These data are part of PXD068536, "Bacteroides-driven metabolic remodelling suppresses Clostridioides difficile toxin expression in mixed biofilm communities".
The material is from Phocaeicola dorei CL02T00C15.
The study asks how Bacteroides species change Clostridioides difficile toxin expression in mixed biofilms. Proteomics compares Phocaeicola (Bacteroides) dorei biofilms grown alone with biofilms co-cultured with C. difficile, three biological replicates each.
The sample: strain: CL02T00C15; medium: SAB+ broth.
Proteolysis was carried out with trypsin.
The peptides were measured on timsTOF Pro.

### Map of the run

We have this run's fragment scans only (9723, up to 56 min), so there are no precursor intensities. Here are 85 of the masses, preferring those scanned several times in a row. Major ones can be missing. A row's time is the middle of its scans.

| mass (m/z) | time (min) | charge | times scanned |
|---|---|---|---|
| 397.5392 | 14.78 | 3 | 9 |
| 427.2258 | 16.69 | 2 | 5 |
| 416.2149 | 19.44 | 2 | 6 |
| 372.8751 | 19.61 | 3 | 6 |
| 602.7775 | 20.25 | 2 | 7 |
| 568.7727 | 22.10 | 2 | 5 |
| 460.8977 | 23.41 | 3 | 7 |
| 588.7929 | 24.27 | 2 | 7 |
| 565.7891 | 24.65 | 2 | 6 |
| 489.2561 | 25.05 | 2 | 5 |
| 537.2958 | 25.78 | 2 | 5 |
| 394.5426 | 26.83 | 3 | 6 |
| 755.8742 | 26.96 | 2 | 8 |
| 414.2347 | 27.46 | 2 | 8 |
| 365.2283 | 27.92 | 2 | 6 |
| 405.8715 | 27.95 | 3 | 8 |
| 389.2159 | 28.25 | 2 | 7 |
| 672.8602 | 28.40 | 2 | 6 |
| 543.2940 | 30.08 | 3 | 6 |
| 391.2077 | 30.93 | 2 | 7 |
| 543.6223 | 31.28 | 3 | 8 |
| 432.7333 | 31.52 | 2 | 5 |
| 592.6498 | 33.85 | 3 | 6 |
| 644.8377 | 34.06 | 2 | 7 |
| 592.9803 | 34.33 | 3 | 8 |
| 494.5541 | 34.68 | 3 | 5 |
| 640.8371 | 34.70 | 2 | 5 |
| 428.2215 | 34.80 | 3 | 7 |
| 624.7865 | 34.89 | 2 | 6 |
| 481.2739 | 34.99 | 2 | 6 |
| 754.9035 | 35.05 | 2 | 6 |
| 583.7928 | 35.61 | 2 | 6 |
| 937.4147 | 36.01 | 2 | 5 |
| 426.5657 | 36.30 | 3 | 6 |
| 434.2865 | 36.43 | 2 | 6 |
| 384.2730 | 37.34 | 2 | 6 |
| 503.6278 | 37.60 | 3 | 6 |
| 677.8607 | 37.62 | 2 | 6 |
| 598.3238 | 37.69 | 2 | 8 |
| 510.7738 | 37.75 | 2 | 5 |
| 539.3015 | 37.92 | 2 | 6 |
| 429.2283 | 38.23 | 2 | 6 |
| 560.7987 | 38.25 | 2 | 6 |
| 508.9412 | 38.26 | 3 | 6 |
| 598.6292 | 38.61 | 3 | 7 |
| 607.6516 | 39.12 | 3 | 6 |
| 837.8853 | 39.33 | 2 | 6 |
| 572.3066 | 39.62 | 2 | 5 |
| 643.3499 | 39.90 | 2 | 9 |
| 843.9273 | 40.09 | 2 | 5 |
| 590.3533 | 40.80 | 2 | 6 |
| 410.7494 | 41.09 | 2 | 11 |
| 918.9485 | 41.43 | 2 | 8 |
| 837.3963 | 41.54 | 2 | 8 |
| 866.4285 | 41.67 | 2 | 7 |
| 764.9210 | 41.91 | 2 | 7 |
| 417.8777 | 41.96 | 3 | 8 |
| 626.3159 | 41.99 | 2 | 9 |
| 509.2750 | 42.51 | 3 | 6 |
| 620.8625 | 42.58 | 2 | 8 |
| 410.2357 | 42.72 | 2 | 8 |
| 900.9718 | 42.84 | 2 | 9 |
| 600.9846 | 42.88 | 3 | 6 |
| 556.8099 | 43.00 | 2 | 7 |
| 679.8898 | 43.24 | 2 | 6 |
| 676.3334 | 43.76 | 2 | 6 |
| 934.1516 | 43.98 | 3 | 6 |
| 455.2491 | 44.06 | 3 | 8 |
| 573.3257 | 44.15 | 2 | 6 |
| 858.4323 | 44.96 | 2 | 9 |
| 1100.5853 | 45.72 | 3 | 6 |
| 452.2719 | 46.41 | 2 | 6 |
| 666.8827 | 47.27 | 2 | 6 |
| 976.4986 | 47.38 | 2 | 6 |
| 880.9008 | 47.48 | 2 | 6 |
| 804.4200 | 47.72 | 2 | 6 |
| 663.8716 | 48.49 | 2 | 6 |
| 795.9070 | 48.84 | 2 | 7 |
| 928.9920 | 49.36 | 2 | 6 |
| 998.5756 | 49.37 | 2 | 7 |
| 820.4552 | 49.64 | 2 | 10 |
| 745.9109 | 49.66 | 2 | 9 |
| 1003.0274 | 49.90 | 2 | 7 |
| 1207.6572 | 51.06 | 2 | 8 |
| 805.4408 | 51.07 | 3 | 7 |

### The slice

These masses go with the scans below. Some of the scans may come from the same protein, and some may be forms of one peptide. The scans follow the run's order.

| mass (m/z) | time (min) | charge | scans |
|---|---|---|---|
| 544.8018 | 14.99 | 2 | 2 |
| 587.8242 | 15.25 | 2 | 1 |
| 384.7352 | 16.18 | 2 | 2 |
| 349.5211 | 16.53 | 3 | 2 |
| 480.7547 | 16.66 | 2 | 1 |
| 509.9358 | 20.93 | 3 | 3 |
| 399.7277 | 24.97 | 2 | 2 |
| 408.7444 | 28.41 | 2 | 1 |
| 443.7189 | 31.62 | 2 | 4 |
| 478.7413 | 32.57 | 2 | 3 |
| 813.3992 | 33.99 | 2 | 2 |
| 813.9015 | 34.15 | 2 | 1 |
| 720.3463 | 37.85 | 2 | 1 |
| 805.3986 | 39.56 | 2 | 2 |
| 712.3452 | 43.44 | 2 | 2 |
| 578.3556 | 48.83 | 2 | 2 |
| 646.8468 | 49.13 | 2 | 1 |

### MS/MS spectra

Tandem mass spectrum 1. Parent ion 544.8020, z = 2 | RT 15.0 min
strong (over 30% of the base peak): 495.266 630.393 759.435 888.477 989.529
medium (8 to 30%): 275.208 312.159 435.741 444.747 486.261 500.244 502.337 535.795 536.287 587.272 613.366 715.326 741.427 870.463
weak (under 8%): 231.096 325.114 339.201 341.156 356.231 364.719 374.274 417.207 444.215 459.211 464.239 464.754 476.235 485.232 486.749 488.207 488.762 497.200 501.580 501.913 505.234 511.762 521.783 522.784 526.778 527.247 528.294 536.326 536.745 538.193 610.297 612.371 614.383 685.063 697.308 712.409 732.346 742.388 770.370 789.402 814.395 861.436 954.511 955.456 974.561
Peptide matches:
* VTEEQGAVKK - 99%
Source protein: Nitrogen-fixing protein NifU (CE91St7_28120, A0A076IJZ1)
Identified fragments:
* 231.096 = internal TE
* 275.208 = y2+
* 312.159 = b3-H2O+
* 356.231 = internal GAVK
* 374.274 = y3+
* 435.741 = y8-H2O++
* 444.747 = y8++
* 459.211 = b4+
* 486.261 = y9-H2O++
* 486.749 = y9-NH3++
* 495.266 = y9++
* 502.337 = y5+
* 535.795 = p-H2O++
* 536.287 = p-NH3++
* 587.272 = b5+
* 613.366 = y6-NH3+
* 630.393 = y6+
* 697.308 = b7-H2O+
* 715.326 = b7+
* 741.427 = y7-H2O+
* 759.435 = y7+
* 814.395 = b8+
* 870.463 = y8-H2O+
* 888.477 = y8+
* 989.529 = y9+

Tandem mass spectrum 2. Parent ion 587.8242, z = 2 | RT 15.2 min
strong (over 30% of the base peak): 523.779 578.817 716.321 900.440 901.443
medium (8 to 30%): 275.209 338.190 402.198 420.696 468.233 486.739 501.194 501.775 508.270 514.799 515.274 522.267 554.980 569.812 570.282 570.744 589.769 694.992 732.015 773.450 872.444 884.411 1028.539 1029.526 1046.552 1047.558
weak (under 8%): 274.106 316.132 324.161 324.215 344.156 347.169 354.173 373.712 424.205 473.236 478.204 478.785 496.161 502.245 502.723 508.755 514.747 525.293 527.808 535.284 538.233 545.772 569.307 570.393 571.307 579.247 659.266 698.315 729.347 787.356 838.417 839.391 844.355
Peptide matches:
* KGTDANEALKK - 99%
Source protein: Nitrogen-fixing protein NifU (CE91St7_28120, A0A076IJZ1)
Identified fragments:
* 274.106 = internal GTD
* 275.209 = y2+
* 402.198 = b4+
* 473.236 = b5+
* 523.779 = y10++
* 578.817 = p-H2O++
* 698.315 = b7-H2O+
* 716.321 = b7+
* 773.450 = y7+
* 787.356 = b8+
* 872.444 = a9+
* 900.440 = b9+
* 1028.539 = b10+
* 1029.526 = y10-NH3+
* 1046.552 = y10+

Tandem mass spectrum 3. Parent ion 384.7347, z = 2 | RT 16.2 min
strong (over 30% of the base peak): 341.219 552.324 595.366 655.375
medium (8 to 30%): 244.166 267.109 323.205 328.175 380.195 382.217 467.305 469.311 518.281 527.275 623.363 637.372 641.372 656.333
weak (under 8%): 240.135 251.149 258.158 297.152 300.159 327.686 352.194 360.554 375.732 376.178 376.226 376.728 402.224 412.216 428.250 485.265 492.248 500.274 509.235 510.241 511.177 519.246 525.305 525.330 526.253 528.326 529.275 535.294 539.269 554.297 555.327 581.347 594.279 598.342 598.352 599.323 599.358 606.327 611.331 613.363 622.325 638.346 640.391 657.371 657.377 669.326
Peptide matches:
* INSLPPK - 60%
Source protein: RNA polymerase sigma-70 factor (F2Z07_22410, A0A5C6LCM3), if the peptide is right
Identified fragments:
* 244.166 = y2+
* 297.152 = b3-H2O+
* 341.219 = y3+
* 375.732 = p-H2O++
* 376.226 = p-NH3++
* 412.216 = internal NSLP
* 428.250 = b4+
* 525.305 = b5+
* 637.372 = y6-H2O+
* 638.346 = y6-NH3+
* 655.375 = y6+

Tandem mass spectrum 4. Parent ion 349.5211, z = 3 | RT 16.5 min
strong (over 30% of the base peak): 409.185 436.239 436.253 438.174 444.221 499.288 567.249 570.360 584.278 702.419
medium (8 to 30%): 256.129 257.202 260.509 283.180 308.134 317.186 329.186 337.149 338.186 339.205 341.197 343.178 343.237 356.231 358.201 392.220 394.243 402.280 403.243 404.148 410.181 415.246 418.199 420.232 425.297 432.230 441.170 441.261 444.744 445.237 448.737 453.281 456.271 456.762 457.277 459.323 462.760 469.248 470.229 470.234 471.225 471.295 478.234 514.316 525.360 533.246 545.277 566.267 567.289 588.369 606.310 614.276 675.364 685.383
Peptide matches:
* GTDANEALKK - 90%
Source protein: Nitrogen-fixing protein NifU (CE91St7_28120, A0A076IJZ1)
Identified fragments:
* 441.170 = b5-H2O+
* 444.744 = y8++
* 459.323 = y4+
* 570.360 = y5-H2O+
* 588.369 = y5+
* 685.383 = y6-NH3+
* 702.419 = y6+

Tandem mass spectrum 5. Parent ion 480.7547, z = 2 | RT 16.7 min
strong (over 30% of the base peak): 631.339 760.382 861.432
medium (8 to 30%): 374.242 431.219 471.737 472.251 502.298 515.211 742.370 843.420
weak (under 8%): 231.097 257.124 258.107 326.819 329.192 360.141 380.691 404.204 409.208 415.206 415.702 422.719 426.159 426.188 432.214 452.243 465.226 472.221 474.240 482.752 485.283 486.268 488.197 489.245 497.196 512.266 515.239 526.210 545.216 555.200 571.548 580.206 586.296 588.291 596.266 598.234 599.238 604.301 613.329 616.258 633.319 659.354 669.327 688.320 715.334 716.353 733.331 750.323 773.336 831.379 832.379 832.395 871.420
Against scan 1, the neutral mass is about 128.09 Da lighter. Shared peaks include scan 1's b7+. Moved by the same mass, divided by the ion's charge: scan 1's y5+ to 374.242 (y4+ here), y6+ to 502.298 (y5+ here), y7+ to 631.339 (y6+ here), y8+ to 760.382 (y7+ here), y8++ to 380.691 (y7++ here).
Peptide matches:
* VTEEQGAVK - 99%
Source protein: Nitrogen-fixing protein NifU (CE91St7_28120, A0A076IJZ1)
Identified fragments:
* 231.097 = internal TE
* 257.124 = internal QGA
* 258.107 = internal EQ
* 360.141 = internal TEE
* 374.242 = y4+
* 380.691 = y7++
* 431.219 = y8++
* 488.197 = internal TEEQ
* 502.298 = y5+
* 613.329 = y6-H2O+
* 631.339 = y6+
* 715.334 = b7+
* 742.370 = y7-H2O+
* 760.382 = y7+
* 843.420 = y8-H2O+
* 861.432 = y8+

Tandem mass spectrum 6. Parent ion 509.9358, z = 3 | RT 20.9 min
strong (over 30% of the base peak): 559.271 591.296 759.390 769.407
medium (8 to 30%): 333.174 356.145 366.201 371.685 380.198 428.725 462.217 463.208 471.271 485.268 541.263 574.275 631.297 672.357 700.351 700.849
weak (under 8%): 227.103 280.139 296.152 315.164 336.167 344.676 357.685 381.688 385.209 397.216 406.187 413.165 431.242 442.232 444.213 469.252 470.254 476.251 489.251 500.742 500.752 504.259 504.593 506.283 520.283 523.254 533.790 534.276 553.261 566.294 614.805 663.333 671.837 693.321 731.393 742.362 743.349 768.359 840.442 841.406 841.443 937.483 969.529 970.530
Peptide matches:
* KGPNHGPAPIPEEGK - 99%
Source protein: Nitrogen-fixing protein NifU (CE91St7_28120, A0A076IJZ1)
Identified fragments:
* 227.103 = internal PE
* 280.139 = y5++
* 296.152 = b6++
* 315.164 = y3-H2O+
* 333.174 = y3+
* 336.167 = b7-NH3++
* 344.676 = b7++
* 356.145 = internal PEE
* 371.685 = b8-NH3++
* 380.198 = b8++
* 385.209 = y7++
* 397.216 = b4+
* 413.165 = internal PEEG
* 428.725 = b9++
* 444.213 = y4-H2O+
* 462.217 = y4+
* 469.252 = y9++
* 485.268 = b10++
* 489.251 = y10-NH3++
* 504.259 = p-NH3+++
* 504.593 = p-NH3+++ isotope
* 506.283 = a5+
* 533.790 = b11++
* 534.276 = b5+
* 541.263 = y5-H2O+
* 559.271 = y5+
* 566.294 = y11++
* 574.275 = b6-NH3+
* 591.296 = b6+
* 614.805 = y12-NH3++
* 663.333 = y13-NH3++
* 671.837 = y13++
* 672.357 = y6+
* 700.351 = y14++
* 700.849 = y14++ isotope
* 731.393 = a8+
* 742.362 = b8-NH3+
* 759.390 = b8+
* 769.407 = y7+
* 840.442 = y8+
* 937.483 = y9+
* 969.529 = b10+
* 970.530 = b10+ isotope

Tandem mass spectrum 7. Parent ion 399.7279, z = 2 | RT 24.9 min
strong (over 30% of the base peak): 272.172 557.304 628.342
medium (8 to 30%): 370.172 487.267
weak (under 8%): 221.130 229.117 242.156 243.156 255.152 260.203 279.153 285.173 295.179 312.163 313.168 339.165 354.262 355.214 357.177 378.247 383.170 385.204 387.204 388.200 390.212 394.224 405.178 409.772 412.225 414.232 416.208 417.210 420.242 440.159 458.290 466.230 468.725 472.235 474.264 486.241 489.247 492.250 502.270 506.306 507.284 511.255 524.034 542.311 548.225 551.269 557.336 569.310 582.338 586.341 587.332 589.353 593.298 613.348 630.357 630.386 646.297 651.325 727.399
Peptide matches:
* AVAGIDPR - 95%
Source protein: Phosphate acetyltransferase (pta, A0AAP2H308)
Identified fragments:
* 229.117 = internal ID
* 272.172 = y2+
* 279.153 = y5++
* 357.177 = internal AGID
* 370.172 = y3-NH3+
* 387.204 = y3+
* 557.304 = y5+
* 628.342 = y6+
* 727.399 = y7+

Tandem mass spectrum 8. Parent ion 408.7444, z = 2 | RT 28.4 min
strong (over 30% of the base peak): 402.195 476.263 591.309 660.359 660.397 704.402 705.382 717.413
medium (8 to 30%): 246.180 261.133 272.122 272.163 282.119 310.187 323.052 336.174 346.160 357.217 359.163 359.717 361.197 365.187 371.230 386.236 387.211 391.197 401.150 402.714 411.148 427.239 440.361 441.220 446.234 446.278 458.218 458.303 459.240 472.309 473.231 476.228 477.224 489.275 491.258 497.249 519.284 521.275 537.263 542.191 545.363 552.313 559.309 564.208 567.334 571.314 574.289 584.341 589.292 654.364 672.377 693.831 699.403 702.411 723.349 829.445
Peptide matches:
* VGDISVVK - 55%
Source protein: alpha-L-fucosidase (GKD17_15435, A0A858XQ76), if the peptide is right
Identified fragments:
* 246.180 = y2+
* 272.122 = b3+
* 545.363 = y5+
* 571.314 = b6+
* 660.397 = y6+
* 699.403 = y7-H2O+
* 717.413 = y7+

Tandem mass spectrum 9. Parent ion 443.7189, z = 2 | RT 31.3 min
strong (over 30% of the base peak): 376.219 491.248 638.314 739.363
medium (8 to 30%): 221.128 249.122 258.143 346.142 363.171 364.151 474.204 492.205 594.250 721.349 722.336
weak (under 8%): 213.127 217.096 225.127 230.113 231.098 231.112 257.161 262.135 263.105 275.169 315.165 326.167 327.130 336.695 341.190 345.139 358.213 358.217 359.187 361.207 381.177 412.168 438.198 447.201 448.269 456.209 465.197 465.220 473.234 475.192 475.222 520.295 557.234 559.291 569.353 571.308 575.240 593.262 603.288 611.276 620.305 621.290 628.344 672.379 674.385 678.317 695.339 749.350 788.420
Peptide matches:
* FTFDTQK - 99%
Source protein: DNA-binding response regulator (CE91St7_00160, A0AA37KC78)
Identified fragments:
* 221.128 = a2+
* 230.113 = internal TQ
* 231.112 = b2-H2O+
* 249.122 = b2+
* 257.161 = y2-H2O+
* 258.143 = y2-NH3+
* 263.105 = internal FD
* 275.169 = y2+
* 327.130 = internal DTQ-H2O
* 345.139 = internal DTQ
* 346.142 = internal TFD-H2O
* 358.213 = y3-H2O+
* 359.187 = y3-NH3+
* 364.151 = internal TFD
* 376.219 = y3+
* 465.197 = internal TFDT
* 473.234 = y4-H2O+
* 491.248 = y4+
* 492.205 = internal FDTQ
* 594.250 = b5-H2O+
* 620.305 = y5-H2O+
* 621.290 = y5-NH3+
* 638.314 = y5+
* 721.349 = y6-H2O+
* 722.336 = y6-NH3+
* 739.363 = y6+

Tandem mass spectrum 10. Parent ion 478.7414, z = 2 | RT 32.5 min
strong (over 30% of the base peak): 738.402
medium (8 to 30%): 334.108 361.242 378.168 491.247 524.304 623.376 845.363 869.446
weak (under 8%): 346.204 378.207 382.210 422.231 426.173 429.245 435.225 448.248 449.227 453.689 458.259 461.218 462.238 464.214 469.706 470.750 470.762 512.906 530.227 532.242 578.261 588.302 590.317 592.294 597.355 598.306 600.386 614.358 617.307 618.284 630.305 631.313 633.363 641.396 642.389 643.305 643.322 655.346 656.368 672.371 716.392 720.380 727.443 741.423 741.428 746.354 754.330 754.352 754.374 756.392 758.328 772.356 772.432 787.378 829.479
Peptide matches:
* SMDVYITK - 99%
Source protein: DNA-binding response regulator (CE91St7_00160, A0AA37KC78)
Identified fragments:
* 334.108 = b3+
* 361.242 = y3+
* 378.168 = internal DVY
* 435.225 = y7++
* 491.247 = internal DVYI
* 524.304 = y4+
* 623.376 = y5+
* 720.380 = y6-H2O+
* 738.402 = y6+
* 869.446 = y7+

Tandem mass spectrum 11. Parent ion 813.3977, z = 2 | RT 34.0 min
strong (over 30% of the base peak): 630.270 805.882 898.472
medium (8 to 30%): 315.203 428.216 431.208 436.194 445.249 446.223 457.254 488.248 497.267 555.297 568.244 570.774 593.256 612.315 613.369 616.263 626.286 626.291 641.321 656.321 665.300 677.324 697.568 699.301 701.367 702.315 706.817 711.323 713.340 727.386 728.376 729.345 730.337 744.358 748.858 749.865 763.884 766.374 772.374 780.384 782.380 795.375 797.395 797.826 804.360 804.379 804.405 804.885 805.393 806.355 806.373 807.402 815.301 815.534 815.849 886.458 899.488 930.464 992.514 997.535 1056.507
Peptide matches:
* GTTSVM(+15.99)FSEVANAPAK - 90%
Source protein: Large ribosomal subunit protein uL10 (rplJ, A0A076J1Z0)
Identified fragments:
* 315.203 = y3+
* 428.216 = b5-H2O+
* 446.223 = b5+
* 593.256 = b6+
* 804.379 = p-H2O++
* 804.885 = p-NH3++
* 805.393 = p-NH3++ isotope
* 886.458 = y9+

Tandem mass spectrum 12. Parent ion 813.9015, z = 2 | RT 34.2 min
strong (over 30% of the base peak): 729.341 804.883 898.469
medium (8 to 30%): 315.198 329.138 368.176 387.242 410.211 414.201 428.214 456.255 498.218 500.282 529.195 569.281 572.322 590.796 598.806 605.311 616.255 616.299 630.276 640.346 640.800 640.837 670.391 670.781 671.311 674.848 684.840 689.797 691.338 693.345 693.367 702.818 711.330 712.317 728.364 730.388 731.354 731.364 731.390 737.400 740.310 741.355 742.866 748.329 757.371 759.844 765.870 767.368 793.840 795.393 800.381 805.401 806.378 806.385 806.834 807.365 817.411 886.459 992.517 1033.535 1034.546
Peptide matches:
* GTTSVM(+15.99)FSEVANAPAK picked at isotope +1 - 80%
Source protein: Large ribosomal subunit protein uL10 (rplJ, A0A076J1Z0), if the peptide is right
Identified fragments:
* 315.198 = y3+
* 428.214 = b5-H2O+
* 500.282 = y5+
* 590.796 = y11++
* 670.391 = y7+
* 804.883 = p-NH3++
* 886.459 = y9+
* 1033.535 = y10+
* 1034.546 = y10+ isotope

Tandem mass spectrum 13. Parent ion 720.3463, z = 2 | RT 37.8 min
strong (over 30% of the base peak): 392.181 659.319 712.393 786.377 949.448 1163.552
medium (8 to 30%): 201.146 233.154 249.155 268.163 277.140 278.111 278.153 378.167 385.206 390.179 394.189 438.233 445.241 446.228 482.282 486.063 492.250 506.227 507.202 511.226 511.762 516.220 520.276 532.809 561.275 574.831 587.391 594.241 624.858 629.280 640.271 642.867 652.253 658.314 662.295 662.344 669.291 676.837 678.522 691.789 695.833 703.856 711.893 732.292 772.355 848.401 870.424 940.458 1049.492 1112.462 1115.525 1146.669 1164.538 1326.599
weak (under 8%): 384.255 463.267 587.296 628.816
Peptide matches:
* IYDVYQYNYAK - 99%
Source protein: beta-N-acetylhexosaminidase (F2Z07_12360, A0A6L3ISI3)
Identified fragments:
* 249.155 = a2+
* 378.167 = internal YDV
* 392.181 = b3+
* 506.227 = internal DVYQ
* 658.314 = y5+
* 786.377 = y6+
* 949.448 = y7+
* 1163.552 = y9+
* 1326.599 = y10+

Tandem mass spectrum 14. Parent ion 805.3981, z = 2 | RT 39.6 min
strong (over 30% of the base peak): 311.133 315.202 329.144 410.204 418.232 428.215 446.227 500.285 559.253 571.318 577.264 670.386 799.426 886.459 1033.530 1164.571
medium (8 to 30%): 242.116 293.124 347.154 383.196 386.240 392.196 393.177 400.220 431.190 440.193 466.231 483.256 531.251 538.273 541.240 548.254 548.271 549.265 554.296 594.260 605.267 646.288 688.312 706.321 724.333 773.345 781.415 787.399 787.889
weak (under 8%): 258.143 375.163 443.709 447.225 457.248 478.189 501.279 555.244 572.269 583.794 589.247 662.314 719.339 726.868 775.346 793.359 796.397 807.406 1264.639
Against scan 11, this peptide measures about 16.00 Da lighter. The peaks in common include scan 11's b5+, y3+ and y9+. Shifted by that mass: that scan's b6+ to 577.264.
Peptide matches:
* GTTSVMFSEVANAPAK - 99%
Source protein: Large ribosomal subunit protein uL10 (rplJ, A0A076J1Z0)
Identified fragments:
* 242.116 = b3-H2O+
* 315.202 = y3+
* 329.144 = b4-H2O+
* 347.154 = b4+
* 386.240 = y4+
* 400.220 = y8++
* 418.232 = a5+
* 428.215 = b5-H2O+
* 446.227 = b5+
* 483.256 = y5-NH3+
* 500.285 = y5+
* 549.265 = a6+
* 554.296 = y6-NH3+
* 559.253 = b6-H2O+
* 571.318 = y6+
* 577.264 = b6+
* 670.386 = y7+
* 706.321 = b7-H2O+
* 724.333 = b7+
* 781.415 = y8-H2O+
* 793.359 = b8-H2O+
* 796.397 = p-H2O++
* 799.426 = y8+
* 886.459 = y9+
* 1033.530 = y10+
* 1164.571 = y11+

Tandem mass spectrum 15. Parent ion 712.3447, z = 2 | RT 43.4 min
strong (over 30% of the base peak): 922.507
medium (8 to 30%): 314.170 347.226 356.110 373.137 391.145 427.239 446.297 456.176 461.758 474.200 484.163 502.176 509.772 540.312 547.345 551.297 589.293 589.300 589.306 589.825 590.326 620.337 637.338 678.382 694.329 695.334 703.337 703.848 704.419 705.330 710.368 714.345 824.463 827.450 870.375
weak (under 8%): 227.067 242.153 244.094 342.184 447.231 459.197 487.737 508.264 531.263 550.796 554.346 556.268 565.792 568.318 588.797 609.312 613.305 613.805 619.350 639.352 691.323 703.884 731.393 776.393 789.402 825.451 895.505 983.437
Peptide matches:
* EEDQPFMTVSLK - 99%
Source protein: Biopolymer transporter ExbD (CE91St7_22840, A0A076J5A3)
Identified fragments:
* 347.226 = y3+
* 356.110 = b3-H2O+
* 373.137 = internal EDQ
* 446.297 = y4+
* 461.758 = y8++
* 484.163 = b4-H2O+
* 502.176 = b4+
* 547.345 = y5+
* 678.382 = y6+
* 703.337 = p-H2O++
* 825.451 = y7+
* 922.507 = y8+

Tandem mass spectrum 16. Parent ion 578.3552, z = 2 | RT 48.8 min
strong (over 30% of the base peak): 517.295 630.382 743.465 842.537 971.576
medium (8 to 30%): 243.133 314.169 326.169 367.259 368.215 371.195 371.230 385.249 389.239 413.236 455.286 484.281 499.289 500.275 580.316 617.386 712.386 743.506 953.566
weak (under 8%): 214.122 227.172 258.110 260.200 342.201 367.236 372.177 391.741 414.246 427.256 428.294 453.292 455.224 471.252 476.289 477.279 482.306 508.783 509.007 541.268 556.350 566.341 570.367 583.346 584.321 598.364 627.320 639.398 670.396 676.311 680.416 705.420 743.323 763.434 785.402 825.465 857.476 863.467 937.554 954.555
Peptide matches:
* AIEVILQELK - 99%
Source protein: Tricorn protease homolog (DWW04_03340, A0A412ZIV9)
Identified fragments:
* 243.133 = internal IE
* 258.110 = internal QE
* 260.200 = y2+
* 314.169 = b3+
* 342.201 = internal IEV
* 371.195 = internal LQE
* 371.230 = y3-H2O+
* 389.239 = y3+
* 413.236 = b4+
* 455.286 = internal IEVI
* 477.279 = y8-H2O++
* 499.289 = y4-H2O+
* 500.275 = y4-NH3+
* 517.295 = y4+
* 630.382 = y5+
* 639.398 = b6+
* 743.465 = y6+
* 842.537 = y7+
* 953.566 = y8-H2O+
* 954.555 = y8-NH3+
* 971.576 = y8+

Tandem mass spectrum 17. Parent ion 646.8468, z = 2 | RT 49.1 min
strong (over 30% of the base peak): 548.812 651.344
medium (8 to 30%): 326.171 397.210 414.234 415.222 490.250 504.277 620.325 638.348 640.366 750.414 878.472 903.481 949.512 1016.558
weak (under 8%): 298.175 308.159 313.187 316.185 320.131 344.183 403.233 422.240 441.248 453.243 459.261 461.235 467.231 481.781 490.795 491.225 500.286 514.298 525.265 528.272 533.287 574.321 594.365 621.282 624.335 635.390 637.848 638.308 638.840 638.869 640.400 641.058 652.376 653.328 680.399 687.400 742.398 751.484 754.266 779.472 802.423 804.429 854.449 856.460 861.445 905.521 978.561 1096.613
Peptide matches:
* ETLAQVFTEVR - 99%
Source protein: NADPH-dependent oxidoreductase (FSA04_06940, A0A5C6L926)
Identified fragments:
* 313.187 = internal LAQ
* 316.185 = a3+
* 326.171 = y5++
* 344.183 = b3+
* 397.210 = b4-H2O+
* 403.233 = y3+
* 414.234 = internal TLAQ
* 415.222 = b4+
* 504.277 = y4+
* 525.265 = b5-H2O+
* 624.335 = b6-H2O+
* 637.848 = p-H2O++
* 651.344 = y5+
* 750.414 = y6+
* 861.445 = y7-NH3+
* 878.472 = y7+
* 949.512 = y8+

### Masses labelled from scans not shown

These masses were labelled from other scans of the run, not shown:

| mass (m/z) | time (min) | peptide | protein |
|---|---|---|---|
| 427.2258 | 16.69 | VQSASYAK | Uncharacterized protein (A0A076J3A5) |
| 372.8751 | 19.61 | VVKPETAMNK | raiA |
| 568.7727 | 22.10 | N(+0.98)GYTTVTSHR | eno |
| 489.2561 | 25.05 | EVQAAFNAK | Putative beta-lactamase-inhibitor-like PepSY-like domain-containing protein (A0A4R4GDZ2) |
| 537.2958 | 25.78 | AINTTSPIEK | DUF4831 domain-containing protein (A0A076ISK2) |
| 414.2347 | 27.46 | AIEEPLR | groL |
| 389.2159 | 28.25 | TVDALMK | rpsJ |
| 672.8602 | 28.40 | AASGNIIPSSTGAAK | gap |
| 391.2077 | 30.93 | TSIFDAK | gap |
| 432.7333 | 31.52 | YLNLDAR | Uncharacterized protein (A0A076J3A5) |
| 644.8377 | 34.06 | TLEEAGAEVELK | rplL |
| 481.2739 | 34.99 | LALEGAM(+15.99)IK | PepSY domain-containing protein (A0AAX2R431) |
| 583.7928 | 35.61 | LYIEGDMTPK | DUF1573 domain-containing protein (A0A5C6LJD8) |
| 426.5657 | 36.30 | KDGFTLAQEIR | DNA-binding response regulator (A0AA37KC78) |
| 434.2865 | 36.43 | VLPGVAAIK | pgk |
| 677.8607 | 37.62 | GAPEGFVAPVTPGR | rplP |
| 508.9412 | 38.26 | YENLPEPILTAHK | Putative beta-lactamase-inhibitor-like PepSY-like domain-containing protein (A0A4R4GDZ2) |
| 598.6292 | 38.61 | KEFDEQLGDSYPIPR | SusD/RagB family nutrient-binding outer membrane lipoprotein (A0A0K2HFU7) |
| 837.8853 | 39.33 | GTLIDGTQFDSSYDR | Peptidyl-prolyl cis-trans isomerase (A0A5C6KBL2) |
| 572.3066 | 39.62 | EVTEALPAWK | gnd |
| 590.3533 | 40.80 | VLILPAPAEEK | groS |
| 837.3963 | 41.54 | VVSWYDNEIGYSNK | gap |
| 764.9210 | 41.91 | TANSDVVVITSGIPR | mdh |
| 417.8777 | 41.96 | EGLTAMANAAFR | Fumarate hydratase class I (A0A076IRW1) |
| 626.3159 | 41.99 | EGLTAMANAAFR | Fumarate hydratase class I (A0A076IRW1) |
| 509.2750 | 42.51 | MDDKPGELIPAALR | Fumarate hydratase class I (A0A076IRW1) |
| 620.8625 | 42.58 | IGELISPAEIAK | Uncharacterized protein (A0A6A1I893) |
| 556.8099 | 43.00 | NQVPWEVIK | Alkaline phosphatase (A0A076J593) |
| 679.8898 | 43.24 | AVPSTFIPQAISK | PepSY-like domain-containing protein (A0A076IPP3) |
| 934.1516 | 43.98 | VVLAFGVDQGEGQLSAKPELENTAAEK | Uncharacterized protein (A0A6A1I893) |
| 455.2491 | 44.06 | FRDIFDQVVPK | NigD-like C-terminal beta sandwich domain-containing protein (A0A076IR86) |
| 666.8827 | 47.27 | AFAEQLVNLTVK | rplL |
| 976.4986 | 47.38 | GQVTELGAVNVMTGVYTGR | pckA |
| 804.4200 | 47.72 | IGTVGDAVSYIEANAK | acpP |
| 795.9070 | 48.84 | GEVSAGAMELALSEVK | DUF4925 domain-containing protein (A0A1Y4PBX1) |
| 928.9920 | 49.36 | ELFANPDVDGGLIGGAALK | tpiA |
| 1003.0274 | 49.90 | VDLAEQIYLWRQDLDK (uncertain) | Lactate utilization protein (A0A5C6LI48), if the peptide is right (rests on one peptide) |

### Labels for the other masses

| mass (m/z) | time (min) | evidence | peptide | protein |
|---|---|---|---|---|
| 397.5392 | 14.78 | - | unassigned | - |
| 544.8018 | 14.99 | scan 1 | VTEEQGAVKK | Nitrogen-fixing protein NifU (A0A076IJZ1) |
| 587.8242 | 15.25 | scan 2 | KGTDANEALKK | Nitrogen-fixing protein NifU (A0A076IJZ1) |
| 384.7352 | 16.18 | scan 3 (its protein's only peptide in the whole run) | INSLPPK (uncertain) | RNA polymerase sigma-70 factor (A0A5C6LCM3), if the peptide is right (rests on one peptide) |
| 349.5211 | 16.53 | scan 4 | GTDANEALKK | Nitrogen-fixing protein NifU (A0A076IJZ1) |
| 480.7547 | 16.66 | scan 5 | VTEEQGAVK | Nitrogen-fixing protein NifU (A0A076IJZ1) |
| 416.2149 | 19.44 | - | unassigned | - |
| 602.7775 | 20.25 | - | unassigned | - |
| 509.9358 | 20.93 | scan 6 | KGPNHGPAPIPEEGK | Nitrogen-fixing protein NifU (A0A076IJZ1) |
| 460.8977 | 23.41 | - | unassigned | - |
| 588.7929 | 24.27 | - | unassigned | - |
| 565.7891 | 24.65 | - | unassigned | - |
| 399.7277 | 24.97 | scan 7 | AVAGIDPR | pta |
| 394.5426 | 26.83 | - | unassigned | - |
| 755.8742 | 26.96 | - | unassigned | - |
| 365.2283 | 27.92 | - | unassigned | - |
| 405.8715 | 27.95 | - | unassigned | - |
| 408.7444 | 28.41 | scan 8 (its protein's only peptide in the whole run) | VGDISVVK (uncertain) | alpha-L-fucosidase (A0A858XQ76), if the peptide is right (rests on one peptide) |
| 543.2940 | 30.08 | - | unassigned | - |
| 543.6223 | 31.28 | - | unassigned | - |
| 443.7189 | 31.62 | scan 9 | FTFDTQK | DNA-binding response regulator (A0AA37KC78) |
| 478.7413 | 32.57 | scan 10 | SMDVYITK | DNA-binding response regulator (A0AA37KC78) |
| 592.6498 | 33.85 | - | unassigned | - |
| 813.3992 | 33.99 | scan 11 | GTTSVM(+15.99)FSEVANAPAK | rplJ |
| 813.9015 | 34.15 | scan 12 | GTTSVM(+15.99)FSEVANAPAK picked at isotope +1 (uncertain) | rplJ, if the peptide is right |
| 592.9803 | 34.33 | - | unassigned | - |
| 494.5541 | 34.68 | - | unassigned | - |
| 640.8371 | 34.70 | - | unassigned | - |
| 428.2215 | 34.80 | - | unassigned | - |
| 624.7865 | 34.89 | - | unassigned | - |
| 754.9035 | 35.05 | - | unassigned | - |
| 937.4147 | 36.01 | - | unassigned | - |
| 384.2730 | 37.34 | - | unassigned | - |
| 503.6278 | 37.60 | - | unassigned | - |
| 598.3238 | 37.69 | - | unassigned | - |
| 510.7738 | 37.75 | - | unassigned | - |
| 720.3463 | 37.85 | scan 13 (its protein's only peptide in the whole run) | IYDVYQYNYAK | beta-N-acetylhexosaminidase (A0A6L3ISI3) (rests on one peptide) |
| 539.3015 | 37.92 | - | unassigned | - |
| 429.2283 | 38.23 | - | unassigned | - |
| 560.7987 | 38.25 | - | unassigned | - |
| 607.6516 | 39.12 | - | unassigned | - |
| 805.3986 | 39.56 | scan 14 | GTTSVMFSEVANAPAK | rplJ |
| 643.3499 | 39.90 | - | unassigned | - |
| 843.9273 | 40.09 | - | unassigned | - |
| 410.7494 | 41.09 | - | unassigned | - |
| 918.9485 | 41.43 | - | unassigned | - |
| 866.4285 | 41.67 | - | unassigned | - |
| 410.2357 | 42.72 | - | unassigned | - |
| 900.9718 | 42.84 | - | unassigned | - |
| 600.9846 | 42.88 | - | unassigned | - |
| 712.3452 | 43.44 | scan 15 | EEDQPFMTVSLK | Biopolymer transporter ExbD (A0A076J5A3) |
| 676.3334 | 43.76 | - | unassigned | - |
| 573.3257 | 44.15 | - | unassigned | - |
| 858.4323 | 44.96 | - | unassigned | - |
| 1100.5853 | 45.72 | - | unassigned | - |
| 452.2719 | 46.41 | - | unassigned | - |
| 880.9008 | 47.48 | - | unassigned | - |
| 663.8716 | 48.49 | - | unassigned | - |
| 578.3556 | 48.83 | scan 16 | AIEVILQELK | Tricorn protease homolog (A0A412ZIV9) |
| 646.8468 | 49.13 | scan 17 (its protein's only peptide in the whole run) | ETLAQVFTEVR | NADPH-dependent oxidoreductase (A0A5C6L926) (rests on one peptide) |
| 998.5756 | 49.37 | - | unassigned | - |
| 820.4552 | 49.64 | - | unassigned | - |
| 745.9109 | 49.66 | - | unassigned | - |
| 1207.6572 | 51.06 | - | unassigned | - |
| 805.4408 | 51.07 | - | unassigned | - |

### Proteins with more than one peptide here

- Scans 1, 2, 4, 5 and 6: 5 peptides of Nitrogen-fixing protein NifU (CE91St7_28120, A0A076IJZ1). These scans cover residues 15-29, 200-210 and 218-227 of its 233 residues.
- Scans 9 and 10: 2 peptides of DNA-binding response regulator (CE91St7_00160, A0AA37KC78). These scans cover residues 142-148 and 199-206 of its 235 residues.